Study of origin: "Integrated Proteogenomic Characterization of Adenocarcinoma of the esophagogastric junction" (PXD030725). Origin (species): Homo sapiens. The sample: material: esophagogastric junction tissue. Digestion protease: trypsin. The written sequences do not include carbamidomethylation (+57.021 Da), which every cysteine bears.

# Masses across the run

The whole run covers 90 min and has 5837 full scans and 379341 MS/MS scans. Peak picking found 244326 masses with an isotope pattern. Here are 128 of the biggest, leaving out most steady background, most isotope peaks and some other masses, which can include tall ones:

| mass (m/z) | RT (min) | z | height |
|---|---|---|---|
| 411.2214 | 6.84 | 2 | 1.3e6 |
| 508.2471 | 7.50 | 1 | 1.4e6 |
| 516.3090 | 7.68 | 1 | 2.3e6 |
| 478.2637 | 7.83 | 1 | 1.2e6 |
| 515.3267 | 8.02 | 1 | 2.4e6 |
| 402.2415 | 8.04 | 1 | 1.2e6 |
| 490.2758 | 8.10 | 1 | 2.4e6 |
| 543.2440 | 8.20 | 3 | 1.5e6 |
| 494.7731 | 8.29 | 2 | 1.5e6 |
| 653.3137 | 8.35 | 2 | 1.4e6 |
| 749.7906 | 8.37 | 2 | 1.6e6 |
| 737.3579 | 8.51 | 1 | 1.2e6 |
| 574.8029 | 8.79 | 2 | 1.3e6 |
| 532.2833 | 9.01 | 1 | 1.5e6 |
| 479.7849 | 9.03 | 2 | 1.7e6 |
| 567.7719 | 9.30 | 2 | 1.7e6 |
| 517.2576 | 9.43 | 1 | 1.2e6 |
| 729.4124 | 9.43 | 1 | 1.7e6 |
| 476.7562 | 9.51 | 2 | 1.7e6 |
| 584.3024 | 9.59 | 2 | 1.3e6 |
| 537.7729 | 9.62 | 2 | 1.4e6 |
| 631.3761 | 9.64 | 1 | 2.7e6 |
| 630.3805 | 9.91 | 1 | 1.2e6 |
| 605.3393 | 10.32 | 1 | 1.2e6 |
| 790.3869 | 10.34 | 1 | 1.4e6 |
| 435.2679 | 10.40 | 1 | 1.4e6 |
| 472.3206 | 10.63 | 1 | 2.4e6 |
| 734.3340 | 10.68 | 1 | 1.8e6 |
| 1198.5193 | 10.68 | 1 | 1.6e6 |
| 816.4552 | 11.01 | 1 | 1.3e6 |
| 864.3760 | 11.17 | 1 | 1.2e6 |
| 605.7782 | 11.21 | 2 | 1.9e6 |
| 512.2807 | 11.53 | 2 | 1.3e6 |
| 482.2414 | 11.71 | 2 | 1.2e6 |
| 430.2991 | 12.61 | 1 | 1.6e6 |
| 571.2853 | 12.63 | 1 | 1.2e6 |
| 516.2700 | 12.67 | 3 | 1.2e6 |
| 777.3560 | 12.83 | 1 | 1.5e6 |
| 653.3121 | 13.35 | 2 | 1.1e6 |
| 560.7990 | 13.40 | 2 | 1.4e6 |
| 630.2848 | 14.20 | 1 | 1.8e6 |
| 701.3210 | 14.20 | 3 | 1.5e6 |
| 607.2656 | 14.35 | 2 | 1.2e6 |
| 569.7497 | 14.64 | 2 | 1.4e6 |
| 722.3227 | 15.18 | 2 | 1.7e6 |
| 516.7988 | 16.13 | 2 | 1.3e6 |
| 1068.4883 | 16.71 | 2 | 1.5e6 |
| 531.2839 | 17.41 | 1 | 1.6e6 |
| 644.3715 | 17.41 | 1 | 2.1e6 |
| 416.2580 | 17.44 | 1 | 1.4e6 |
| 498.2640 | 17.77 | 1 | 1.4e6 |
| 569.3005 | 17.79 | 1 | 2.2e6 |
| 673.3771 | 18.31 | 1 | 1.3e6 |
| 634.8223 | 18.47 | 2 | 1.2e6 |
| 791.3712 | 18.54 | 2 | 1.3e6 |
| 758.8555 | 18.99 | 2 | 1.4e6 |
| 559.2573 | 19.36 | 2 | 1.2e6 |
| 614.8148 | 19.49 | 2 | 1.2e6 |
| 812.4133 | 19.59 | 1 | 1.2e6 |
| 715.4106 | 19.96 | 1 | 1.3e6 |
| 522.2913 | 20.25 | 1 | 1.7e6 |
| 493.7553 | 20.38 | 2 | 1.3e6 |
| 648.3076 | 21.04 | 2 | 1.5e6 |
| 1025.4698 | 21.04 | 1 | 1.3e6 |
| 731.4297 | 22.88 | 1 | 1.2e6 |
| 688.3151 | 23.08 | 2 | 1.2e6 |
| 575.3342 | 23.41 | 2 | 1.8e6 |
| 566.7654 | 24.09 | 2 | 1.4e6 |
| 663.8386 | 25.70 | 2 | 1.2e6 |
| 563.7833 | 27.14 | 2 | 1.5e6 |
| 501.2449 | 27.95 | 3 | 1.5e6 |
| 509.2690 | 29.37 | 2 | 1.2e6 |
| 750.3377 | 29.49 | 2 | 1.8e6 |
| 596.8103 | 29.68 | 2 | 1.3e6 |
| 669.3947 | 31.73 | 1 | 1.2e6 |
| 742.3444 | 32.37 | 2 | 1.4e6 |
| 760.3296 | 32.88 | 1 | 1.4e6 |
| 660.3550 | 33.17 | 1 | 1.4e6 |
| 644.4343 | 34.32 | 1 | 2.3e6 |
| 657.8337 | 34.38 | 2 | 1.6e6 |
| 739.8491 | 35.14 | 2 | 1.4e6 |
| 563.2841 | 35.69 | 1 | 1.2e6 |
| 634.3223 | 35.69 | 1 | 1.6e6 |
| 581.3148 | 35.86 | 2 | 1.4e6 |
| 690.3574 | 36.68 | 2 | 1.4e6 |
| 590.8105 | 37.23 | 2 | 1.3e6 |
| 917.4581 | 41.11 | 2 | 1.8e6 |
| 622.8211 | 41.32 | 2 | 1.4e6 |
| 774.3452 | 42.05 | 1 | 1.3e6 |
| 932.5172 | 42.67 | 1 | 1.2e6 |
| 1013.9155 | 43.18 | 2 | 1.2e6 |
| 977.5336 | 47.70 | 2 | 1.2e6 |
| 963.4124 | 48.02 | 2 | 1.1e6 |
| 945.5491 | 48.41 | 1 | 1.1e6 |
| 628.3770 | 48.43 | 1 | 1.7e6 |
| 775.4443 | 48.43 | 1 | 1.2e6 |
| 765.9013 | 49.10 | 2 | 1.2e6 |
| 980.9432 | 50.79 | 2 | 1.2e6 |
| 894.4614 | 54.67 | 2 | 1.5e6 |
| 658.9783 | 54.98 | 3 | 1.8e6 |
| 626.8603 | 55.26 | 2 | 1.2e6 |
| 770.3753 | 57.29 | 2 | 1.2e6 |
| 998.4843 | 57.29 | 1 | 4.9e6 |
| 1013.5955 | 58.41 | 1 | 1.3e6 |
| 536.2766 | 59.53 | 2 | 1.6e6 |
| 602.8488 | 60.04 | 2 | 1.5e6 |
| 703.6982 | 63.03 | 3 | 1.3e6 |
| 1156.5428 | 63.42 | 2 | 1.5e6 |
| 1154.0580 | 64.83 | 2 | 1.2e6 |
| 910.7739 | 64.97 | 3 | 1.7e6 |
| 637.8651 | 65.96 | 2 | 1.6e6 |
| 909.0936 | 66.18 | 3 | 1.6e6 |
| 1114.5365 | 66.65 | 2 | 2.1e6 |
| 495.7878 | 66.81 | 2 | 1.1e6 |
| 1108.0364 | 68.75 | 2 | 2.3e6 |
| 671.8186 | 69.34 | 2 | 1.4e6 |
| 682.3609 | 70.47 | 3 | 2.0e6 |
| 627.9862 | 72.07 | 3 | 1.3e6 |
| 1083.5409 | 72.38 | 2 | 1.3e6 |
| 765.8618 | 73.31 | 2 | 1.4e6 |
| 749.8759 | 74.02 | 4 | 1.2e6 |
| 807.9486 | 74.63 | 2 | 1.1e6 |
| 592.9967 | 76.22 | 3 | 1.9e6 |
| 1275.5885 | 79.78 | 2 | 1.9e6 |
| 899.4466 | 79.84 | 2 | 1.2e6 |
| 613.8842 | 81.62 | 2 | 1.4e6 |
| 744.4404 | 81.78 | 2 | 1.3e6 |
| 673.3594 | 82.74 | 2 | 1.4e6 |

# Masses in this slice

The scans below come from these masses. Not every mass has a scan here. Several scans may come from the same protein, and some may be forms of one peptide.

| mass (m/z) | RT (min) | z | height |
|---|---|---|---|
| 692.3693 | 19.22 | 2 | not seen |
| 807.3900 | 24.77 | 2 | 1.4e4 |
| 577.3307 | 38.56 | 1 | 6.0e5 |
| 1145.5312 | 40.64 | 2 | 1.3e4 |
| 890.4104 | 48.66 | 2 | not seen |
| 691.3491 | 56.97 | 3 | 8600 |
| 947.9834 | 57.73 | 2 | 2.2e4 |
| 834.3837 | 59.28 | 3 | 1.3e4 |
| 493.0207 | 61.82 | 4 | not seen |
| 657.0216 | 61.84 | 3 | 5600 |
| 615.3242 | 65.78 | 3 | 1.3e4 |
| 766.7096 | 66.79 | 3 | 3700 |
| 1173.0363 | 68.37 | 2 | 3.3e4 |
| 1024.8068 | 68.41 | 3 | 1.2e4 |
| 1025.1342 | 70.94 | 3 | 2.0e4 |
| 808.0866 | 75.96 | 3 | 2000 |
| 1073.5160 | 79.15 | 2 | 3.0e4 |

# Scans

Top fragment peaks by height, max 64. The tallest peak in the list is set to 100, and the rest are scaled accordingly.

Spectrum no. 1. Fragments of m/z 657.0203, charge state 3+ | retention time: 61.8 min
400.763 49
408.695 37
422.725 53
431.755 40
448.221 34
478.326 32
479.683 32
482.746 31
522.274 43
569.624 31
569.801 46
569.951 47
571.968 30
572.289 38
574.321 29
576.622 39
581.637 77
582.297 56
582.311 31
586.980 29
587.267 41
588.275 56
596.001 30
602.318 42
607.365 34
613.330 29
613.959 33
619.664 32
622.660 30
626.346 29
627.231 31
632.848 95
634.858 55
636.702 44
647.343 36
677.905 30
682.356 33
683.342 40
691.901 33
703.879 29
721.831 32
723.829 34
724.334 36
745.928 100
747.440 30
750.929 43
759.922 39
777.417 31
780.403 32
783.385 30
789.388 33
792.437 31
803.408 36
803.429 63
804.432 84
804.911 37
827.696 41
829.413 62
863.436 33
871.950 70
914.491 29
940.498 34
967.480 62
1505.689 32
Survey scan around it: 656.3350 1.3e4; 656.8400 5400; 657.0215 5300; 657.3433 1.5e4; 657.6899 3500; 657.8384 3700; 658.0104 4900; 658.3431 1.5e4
Annotation: 581.637 y15(3+), 588.275 y5, 626.346 b11-17(2+), 634.858 b11(2+), 682.356 y12(2+), 683.342 y6-18, 750.929 b13-18(2+), 759.922 b13(2+), 777.417 b7, 803.429 y14(2+), 829.413 y7, 863.436 y15-17(2+), 871.950 y15(2+)
Candidate sequences:
- LLHLEGNLLHQLHPSTF [0.99]
Source protein: Matrix-remodeling-associated protein 5 (MXRA5, Q9NR99)

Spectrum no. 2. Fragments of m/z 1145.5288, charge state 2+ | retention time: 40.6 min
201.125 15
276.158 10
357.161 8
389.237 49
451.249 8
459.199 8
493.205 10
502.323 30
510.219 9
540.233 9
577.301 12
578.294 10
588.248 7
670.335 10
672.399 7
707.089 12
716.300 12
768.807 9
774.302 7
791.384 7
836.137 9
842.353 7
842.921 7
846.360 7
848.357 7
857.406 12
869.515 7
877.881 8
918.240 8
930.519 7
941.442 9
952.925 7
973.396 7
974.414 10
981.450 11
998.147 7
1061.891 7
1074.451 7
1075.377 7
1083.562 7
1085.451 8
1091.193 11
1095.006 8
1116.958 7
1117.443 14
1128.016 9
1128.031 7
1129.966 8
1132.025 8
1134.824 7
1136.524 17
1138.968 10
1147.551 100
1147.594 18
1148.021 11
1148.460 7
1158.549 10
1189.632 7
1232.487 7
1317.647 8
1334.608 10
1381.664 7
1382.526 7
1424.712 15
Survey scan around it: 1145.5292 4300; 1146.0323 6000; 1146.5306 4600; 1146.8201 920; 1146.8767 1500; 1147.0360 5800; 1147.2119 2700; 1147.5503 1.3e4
Annotation: 201.125 b2, 276.158 y2, 389.237 y3, 459.199 b4, 502.323 y4, 588.248 b5, 716.300 b6, 842.921 y15-18(2+), 869.515 y8-18, 973.396 b8, 1136.524 parent-18(2+), 1317.647 y12
Candidate sequences:
- SIEEEQEQEEDGGSQLILEK [0.90]
Source protein: Matrix-remodeling-associated protein 5 (MXRA5, Q9NR99)

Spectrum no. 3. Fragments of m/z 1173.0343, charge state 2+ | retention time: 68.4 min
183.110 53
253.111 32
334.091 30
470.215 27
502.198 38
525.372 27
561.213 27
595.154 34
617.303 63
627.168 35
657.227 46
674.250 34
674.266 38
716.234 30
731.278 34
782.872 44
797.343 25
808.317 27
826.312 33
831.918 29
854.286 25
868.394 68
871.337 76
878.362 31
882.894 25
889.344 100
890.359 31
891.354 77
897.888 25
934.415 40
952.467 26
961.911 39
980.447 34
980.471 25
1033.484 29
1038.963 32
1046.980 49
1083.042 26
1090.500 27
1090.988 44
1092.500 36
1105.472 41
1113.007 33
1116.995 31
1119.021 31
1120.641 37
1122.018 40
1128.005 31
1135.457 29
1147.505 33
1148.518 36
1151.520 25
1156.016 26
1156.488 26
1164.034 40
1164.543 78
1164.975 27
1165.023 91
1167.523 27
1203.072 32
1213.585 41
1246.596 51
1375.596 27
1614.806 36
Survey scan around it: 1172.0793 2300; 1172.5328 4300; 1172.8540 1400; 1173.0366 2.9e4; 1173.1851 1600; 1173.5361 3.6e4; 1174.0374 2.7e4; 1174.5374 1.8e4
Annotation: 617.303 y6, 657.227 b7-17, 674.250 b7, 731.278 b8, 871.337 b10-18, 889.344 b10, 961.911 b20(2+), 1046.980 b22(2+), 1090.500 b23(2+), 1147.505 y11, 1164.034 parent-18(2+), 1164.543 parent-17(2+), 1246.596 y12, 1614.806 y16
Candidate sequences:
- GGICNGDGGTPLVCEGLAHGVASF [0.90]
Source protein: Azurocidin (AZU1, P20160)

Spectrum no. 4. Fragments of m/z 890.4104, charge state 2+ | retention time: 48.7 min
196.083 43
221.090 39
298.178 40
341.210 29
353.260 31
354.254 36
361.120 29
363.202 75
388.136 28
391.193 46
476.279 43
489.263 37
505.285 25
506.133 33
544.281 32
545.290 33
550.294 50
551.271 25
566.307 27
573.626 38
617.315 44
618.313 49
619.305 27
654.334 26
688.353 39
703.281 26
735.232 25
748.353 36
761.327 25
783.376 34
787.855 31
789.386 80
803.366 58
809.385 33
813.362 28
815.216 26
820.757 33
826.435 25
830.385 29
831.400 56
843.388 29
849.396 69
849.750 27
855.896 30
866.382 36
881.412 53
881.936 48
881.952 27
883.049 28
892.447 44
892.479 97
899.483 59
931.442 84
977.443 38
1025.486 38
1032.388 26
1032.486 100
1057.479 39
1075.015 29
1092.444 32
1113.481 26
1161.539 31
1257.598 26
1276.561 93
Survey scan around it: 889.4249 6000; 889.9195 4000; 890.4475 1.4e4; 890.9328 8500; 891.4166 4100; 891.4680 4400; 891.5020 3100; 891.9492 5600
Annotation: 221.090 b2, 363.202 a4, 391.193 b4, 489.263 y3, 617.315 y4, 619.305 b6, 688.353 y5, 748.353 b7, 803.366 y6, 831.400 b8-18, 849.396 b8, 881.412 parent-18(2+), 931.442 y7, 977.443 b9, 1032.486 y8, 1161.539 y9, 1276.561 y10
Candidate sequences:
- YGGLLDETQDAQWQR [0.99]
Source protein: Inositol hexakisphosphate and diphosphoinositol-pentakisphosphate kinase 1 (PPIP5K1, Q6PFW1)

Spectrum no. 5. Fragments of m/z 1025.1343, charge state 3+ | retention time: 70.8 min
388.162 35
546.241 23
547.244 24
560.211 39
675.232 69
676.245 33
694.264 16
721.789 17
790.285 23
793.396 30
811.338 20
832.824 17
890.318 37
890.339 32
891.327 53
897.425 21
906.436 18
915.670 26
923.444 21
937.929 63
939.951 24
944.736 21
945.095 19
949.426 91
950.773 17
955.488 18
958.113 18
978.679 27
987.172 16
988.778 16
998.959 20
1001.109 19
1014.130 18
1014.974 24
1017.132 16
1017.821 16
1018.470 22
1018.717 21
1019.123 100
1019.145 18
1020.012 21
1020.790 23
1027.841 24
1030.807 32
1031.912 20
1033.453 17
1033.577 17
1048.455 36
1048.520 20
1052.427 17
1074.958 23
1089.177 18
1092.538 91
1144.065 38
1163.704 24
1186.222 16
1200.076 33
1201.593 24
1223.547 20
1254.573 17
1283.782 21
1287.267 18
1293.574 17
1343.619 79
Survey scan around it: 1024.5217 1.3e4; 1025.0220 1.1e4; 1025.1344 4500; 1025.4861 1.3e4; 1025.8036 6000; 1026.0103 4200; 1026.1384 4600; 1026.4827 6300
Annotation: 388.162 b4, 546.241 y5, 560.211 b6, 675.232 b7, 793.396 y16(2+), 890.318 b10, 937.929 y18(2+), 949.426 y28(3+), 1019.123 parent-18(3+), 1092.538 y21(2+), 1200.076 y24(2+), 1343.619 y27(2+)
Candidate sequences:
- GGICN[+0.9840]GDGGTPLVCEGLAHGVASFSLGPCGR [0.40]
Source protein: Azurocidin (AZU1, P20160), if the peptide is right

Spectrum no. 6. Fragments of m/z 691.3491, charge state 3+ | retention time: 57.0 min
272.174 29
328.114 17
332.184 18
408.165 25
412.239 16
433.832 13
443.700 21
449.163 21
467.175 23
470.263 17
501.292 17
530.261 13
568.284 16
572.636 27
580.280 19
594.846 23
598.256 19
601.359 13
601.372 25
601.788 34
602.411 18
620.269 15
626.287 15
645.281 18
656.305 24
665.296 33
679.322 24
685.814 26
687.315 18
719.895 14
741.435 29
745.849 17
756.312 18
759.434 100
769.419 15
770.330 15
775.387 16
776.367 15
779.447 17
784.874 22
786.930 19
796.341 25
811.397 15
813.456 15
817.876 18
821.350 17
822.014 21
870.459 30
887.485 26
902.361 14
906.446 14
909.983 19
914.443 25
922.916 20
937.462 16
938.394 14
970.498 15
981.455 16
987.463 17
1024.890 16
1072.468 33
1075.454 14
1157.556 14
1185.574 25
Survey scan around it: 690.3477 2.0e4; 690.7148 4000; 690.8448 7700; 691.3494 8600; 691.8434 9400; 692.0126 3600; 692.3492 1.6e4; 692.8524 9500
Annotation: 408.165 b7(2+), 601.372 y5, 685.814 b13(2+), 741.435 y7-18, 759.434 y7, 870.459 y8-17, 887.485 y8, 902.361 b8, 1072.468 b10, 1157.556 a11, 1185.574 b11
Candidate sequences:
- YDVQHN[+0.9840]GSLGLQGTAELLR [0.65]
Source protein: Inositol hexakisphosphate and diphosphoinositol-pentakisphosphate kinase 1 (PPIP5K1, Q6PFW1), if the peptide is right

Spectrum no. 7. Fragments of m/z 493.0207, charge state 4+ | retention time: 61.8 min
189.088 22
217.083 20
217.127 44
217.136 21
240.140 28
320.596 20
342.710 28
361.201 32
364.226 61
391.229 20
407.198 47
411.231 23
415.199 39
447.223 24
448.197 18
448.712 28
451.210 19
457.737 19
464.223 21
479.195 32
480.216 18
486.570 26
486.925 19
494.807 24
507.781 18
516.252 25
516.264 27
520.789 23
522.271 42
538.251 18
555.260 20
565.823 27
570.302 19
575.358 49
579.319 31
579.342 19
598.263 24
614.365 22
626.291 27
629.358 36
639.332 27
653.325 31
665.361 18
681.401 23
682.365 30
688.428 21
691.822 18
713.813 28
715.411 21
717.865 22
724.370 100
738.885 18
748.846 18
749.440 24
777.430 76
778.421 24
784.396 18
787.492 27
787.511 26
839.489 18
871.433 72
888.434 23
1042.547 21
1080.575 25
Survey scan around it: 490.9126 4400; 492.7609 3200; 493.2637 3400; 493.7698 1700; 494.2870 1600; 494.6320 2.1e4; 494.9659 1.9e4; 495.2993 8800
Annotation: none made
Candidate sequences: unknown

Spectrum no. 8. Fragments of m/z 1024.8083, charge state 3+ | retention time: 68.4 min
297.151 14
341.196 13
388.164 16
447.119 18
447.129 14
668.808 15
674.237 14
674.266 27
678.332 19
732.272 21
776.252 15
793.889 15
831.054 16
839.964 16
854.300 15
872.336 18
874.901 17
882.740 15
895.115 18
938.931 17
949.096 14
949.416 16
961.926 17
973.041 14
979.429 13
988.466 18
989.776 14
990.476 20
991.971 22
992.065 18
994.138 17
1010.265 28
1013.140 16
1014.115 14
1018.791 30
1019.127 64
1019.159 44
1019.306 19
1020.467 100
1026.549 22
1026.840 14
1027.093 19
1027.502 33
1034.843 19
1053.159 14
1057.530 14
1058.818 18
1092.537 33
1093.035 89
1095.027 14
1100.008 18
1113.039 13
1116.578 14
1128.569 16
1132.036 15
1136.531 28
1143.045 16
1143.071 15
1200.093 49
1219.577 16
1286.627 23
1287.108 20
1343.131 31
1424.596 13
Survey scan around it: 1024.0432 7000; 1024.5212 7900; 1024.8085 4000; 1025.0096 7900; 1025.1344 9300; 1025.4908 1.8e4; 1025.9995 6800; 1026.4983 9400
Annotation: 388.164 b4, 447.129 internal CNGD, 674.266 b7, 872.336 b10-17, 949.096 y28(3+), 961.926 b20(2+), 1018.791 parent-18(3+), 1019.127 parent-17(3+), 1092.537 y21(2+), 1143.071 y22(2+), 1200.093 y24(2+), 1343.131 y27(2+)
Candidate sequences:
- GGICNGDGGTPLVCEGLAHGVASFSLGPCGR [0.60]
Source protein: Azurocidin (AZU1, P20160), if the peptide is right

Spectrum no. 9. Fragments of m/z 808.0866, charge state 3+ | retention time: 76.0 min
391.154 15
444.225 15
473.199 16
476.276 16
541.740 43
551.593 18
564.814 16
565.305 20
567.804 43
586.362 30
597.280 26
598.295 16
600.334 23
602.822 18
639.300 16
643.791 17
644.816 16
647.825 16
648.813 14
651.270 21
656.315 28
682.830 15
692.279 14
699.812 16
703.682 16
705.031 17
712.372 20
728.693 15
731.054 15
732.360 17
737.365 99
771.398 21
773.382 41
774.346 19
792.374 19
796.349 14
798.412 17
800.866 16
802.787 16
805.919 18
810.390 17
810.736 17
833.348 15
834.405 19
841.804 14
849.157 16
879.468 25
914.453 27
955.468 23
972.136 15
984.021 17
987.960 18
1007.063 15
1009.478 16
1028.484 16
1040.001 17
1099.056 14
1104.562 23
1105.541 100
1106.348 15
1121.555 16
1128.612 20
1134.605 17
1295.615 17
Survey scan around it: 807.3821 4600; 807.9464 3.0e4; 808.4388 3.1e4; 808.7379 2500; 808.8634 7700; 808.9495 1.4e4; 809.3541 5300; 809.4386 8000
Annotation: 564.814 y10(2+), 567.804 b10(2+), 586.362 y5, 639.300 b11-17(2+), 644.816 y11(2+), 647.825 b11(2+), 737.365 y19(3+), 773.382 y13(2+), 914.453 y16(2+), 1105.541 y19(2+), 1128.612 y10, 1134.605 b10
Candidate sequences:
- VLPERPGQWACPACTLLNALR [0.90]
Source protein: Calpain-15 (CAPN15, O75808)

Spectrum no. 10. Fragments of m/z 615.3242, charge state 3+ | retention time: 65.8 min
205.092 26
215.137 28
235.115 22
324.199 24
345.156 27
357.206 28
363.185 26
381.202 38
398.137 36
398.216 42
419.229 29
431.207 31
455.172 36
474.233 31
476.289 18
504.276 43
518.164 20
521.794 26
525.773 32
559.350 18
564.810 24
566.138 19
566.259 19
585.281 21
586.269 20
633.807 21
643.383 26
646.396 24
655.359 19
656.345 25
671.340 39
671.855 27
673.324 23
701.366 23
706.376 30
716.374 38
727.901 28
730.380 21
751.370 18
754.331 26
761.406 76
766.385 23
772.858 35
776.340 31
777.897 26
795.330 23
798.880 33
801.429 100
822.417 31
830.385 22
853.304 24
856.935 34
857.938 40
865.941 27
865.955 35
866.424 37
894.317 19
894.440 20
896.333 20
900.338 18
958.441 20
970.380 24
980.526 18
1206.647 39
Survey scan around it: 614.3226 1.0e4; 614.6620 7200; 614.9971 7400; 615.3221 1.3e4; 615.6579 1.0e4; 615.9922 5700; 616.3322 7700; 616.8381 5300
Annotation: 215.137 a2, 476.289 y4, 646.396 y6, 671.340 y12(2+), 727.901 y13(2+), 761.406 y7, 801.429 y14(2+), 856.935 y15-18(2+), 865.941 y15(2+)
Candidate sequences:
- IEFIHPQAFN[+0.9840]GLTSLR [0.70]
Source protein: Matrix-remodeling-associated protein 5 (MXRA5, Q9NR99), if the peptide is right

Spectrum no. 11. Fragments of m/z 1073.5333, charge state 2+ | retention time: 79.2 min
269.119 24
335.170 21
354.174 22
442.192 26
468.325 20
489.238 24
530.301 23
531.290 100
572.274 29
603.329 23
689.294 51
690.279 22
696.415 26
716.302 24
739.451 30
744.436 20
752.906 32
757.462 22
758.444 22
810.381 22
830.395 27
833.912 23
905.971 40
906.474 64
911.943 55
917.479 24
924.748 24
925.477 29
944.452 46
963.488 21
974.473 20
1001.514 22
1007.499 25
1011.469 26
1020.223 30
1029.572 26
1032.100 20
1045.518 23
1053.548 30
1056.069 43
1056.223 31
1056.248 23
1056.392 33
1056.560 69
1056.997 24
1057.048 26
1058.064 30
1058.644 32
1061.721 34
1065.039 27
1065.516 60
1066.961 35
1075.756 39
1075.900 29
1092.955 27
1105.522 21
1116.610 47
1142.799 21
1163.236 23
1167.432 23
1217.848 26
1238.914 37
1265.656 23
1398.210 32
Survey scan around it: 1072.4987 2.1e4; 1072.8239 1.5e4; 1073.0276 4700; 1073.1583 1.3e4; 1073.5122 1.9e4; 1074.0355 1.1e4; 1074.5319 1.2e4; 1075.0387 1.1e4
Annotation: 531.290 y4, 689.294 b6, 739.451 y6-18, 757.462 y6, 905.971 y15(2+), 906.474 y15(2+) M+1, 963.488 y16(2+), 1065.039 parent-17(2+), 1116.610 y9
Candidate sequences:
- GYDPQQNLNDLMLLQLDR [0.45]
Source protein: Azurocidin (AZU1, P20160), if the peptide is right

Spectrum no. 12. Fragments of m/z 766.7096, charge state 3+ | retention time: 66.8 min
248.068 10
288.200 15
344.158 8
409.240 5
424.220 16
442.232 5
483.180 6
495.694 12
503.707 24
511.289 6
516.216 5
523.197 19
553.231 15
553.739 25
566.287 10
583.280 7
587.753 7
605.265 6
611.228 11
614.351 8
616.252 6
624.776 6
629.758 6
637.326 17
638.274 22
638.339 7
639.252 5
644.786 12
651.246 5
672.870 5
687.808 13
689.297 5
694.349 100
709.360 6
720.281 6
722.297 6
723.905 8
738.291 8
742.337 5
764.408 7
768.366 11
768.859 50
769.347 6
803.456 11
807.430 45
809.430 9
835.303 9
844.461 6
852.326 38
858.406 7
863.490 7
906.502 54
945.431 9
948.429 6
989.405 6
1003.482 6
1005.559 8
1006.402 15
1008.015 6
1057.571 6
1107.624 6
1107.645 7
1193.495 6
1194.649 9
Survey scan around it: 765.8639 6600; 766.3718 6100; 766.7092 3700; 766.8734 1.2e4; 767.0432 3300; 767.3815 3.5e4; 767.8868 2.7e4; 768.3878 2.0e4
Annotation: 248.068 b2, 288.200 y2, 523.197 b4, 566.287 y4, 637.326 y5, 638.339 y12-17(2+), 694.349 y6, 720.281 b6-18, 723.905 y14(2+), 738.291 b6, 807.430 y7, 835.303 b7-17, 852.326 b7, 906.502 y8, 1005.559 y9, 1006.402 b9
Candidate sequences:
- SCFQSQNPGVSTVVLGAYDLR [0.99]
Source protein: Azurocidin (AZU1, P20160)

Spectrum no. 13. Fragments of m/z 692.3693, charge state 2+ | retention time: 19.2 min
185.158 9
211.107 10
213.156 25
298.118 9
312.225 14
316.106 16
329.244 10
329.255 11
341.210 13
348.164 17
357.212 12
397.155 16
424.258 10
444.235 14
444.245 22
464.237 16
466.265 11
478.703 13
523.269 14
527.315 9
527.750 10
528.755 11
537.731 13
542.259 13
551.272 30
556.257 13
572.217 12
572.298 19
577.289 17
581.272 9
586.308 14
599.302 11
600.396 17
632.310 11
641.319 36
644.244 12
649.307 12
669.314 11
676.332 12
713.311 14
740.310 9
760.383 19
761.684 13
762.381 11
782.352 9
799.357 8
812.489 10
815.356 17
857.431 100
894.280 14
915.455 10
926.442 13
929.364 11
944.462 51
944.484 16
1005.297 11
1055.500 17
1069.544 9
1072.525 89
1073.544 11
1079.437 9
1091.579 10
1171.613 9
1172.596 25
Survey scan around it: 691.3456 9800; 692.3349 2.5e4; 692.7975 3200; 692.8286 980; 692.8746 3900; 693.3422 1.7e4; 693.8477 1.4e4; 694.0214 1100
Annotation: 213.156 b2, 312.225 b3, 444.245 y4, 527.315 b5, 527.750 y10-18(2+), 572.298 y5, 577.289 y11-18(2+), 586.308 y11(2+), 760.383 y7, 857.431 y8, 926.442 y9-18, 944.462 y9, 1055.500 y10-17, 1072.525 y10, 1091.579 b11-17, 1171.613 y11
Candidate sequences:
- VLVQSPSTQPAEK [0.99]
Source protein: Matrix-remodeling-associated protein 5 (MXRA5, Q9NR99)

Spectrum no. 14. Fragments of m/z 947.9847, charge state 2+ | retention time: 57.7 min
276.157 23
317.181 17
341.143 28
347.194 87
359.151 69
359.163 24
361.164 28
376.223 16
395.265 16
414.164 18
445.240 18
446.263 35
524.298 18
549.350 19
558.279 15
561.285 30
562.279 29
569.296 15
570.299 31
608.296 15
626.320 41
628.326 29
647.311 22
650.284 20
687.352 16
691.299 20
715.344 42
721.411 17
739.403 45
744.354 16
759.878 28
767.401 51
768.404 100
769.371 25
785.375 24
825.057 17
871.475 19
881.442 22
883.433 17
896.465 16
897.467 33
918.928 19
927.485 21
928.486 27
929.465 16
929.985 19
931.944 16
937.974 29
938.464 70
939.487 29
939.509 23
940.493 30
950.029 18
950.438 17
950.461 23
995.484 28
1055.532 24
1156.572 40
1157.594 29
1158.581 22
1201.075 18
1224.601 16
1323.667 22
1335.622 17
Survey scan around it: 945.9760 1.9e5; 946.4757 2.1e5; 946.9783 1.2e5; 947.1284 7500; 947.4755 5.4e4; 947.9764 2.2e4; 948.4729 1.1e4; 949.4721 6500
Annotation: 317.181 y3-18, 395.265 b4-18, 739.403 b6, 785.375 y13(2+), 927.485 y8, 939.487 parent-17(2+), 1055.532 y9, 1156.572 y10
Candidate sequences:
- VLLSYYTQYSQTISTK [0.90]
Source protein: Matrix-remodeling-associated protein 5 (MXRA5, Q9NR99)

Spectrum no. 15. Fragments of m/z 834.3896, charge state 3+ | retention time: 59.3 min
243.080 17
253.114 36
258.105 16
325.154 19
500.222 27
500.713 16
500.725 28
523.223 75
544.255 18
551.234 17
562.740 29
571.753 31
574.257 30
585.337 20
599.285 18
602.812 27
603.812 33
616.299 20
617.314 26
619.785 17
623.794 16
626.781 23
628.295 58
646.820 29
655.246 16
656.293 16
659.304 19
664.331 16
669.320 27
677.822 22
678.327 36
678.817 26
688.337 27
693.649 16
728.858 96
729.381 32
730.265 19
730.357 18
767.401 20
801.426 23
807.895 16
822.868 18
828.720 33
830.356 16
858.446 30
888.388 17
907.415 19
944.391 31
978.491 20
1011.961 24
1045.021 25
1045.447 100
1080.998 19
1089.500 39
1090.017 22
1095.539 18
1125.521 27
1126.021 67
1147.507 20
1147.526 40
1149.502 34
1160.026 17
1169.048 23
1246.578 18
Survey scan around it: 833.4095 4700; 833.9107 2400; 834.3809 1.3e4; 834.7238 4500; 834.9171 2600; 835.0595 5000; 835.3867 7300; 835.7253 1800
Relative to scan 3, this peptide measures about 156.09 Da heavier. Shared peaks include that scan's y6, y11 and y12. Moved by the same mass: scan 3's b7 to 830.356 (b8 here), b10 to 1045.447 (b11 here).
Annotation: 253.114 y2, 523.223 b11(2+), 544.255 b5, 562.740 b12-18(2+), 571.753 b12(2+), 574.257 y11(2+), 599.285 y6-18, 617.314 y6, 619.785 b13-17(2+), 623.794 y12(2+), 628.295 b13(2+), 669.320 b14-17(2+), 677.822 b14(2+), 678.327 b14(2+) M+1, 688.337 y7, 728.858 y14(2+), 801.426 y8, 807.895 y16(2+), 828.720 parent-17(3+), 830.356 b8, 858.446 y9, 907.415 b18(2+), 944.391 b10, 1045.447 b11, 1080.998 b22-17(2+), 1089.500 b22(2+), 1147.526 y11, 1160.026 b24-17(2+), 1246.578 y12
Candidate sequences:
- RGGICNGDGGTPLVCEGLAHGVASF [0.99]
Source protein: Azurocidin (AZU1, P20160)

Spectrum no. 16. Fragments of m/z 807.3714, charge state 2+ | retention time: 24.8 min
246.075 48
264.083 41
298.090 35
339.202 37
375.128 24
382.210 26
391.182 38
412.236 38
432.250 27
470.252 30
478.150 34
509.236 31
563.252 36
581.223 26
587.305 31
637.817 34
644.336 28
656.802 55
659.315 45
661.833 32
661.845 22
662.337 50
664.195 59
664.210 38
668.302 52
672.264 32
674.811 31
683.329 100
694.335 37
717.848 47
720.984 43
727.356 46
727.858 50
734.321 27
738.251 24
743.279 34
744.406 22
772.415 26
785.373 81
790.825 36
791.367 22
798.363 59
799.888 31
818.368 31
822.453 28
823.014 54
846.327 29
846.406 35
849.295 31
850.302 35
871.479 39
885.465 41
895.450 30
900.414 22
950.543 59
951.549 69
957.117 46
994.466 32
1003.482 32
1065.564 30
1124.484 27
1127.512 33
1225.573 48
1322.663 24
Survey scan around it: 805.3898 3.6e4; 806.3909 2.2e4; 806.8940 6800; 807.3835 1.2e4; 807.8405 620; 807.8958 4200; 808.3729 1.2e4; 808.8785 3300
Annotation: 264.083 a2, 412.236 y4, 478.150 b4, 661.833 y13(2+), 662.337 y13(2+) M+1, 664.210 b6, 727.356 y14(2+), 727.858 y14(2+) M+1, 734.321 b14(2+), 798.363 parent-18(2+), 950.543 y9, 951.549 y9 M+1, 1065.564 y10, 1322.663 y13
Candidate sequences:
- CMGEADPSIQLHGAK [0.99]
Source protein: HEAT repeat-containing protein 6 (HEATR6, Q6AI08)

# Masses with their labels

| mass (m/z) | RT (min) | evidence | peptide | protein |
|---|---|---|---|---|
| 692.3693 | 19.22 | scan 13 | VLVQSPSTQPAEK | MXRA5 |
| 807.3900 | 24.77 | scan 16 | CMGEADPSIQLHGAK | HEATR6 |
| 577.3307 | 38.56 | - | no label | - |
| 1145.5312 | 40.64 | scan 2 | SIEEEQEQEEDGGSQLILEK | MXRA5 |
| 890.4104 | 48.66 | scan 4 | YGGLLDETQDAQWQR | PPIP5K1 |
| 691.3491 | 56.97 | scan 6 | YDVQHN[+0.9840]GSLGLQGTAELLR (uncertain) | PPIP5K1, if the peptide is right |
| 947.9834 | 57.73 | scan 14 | VLLSYYTQYSQTISTK | MXRA5 |
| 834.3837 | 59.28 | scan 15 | RGGICNGDGGTPLVCEGLAHGVASF | AZU1 |
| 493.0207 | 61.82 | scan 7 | no label | - |
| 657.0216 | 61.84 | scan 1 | LLHLEGNLLHQLHPSTF | MXRA5 |
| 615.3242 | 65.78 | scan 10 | IEFIHPQAFN[+0.9840]GLTSLR (uncertain) | MXRA5, if the peptide is right |
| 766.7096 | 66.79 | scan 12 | SCFQSQNPGVSTVVLGAYDLR | AZU1 |
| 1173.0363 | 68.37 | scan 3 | GGICNGDGGTPLVCEGLAHGVASF | AZU1 |
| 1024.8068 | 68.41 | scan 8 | GGICNGDGGTPLVCEGLAHGVASFSLGPCGR (uncertain) | AZU1, if the peptide is right |
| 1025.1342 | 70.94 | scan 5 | GGICN[+0.9840]GDGGTPLVCEGLAHGVASFSLGPCGR (only a guess) | AZU1, if the peptide is right |
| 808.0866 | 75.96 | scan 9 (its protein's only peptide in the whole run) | VLPERPGQWACPACTLLNALR | CAPN15 (rests on one peptide) |
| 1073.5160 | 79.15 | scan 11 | GYDPQQNLNDLMLLQLDR (only a guess) | AZU1, if the peptide is right |

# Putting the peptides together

- Scans 1, 2, 13 and 14: 4 peptides of Matrix-remodeling-associated protein 5 (MXRA5, Q9NR99). These scans cover residues 155-171, 291-310, 451-466 and 570-582 of its 2828 residues. Scan 10 may belong here too.
- Scans 3, 12 and 15: 3 peptides of Azurocidin (AZU1, P20160). These scans cover residues 67-87 and 193-217 of its 251 residues. Scans 5, 8 and 11 may belong here too.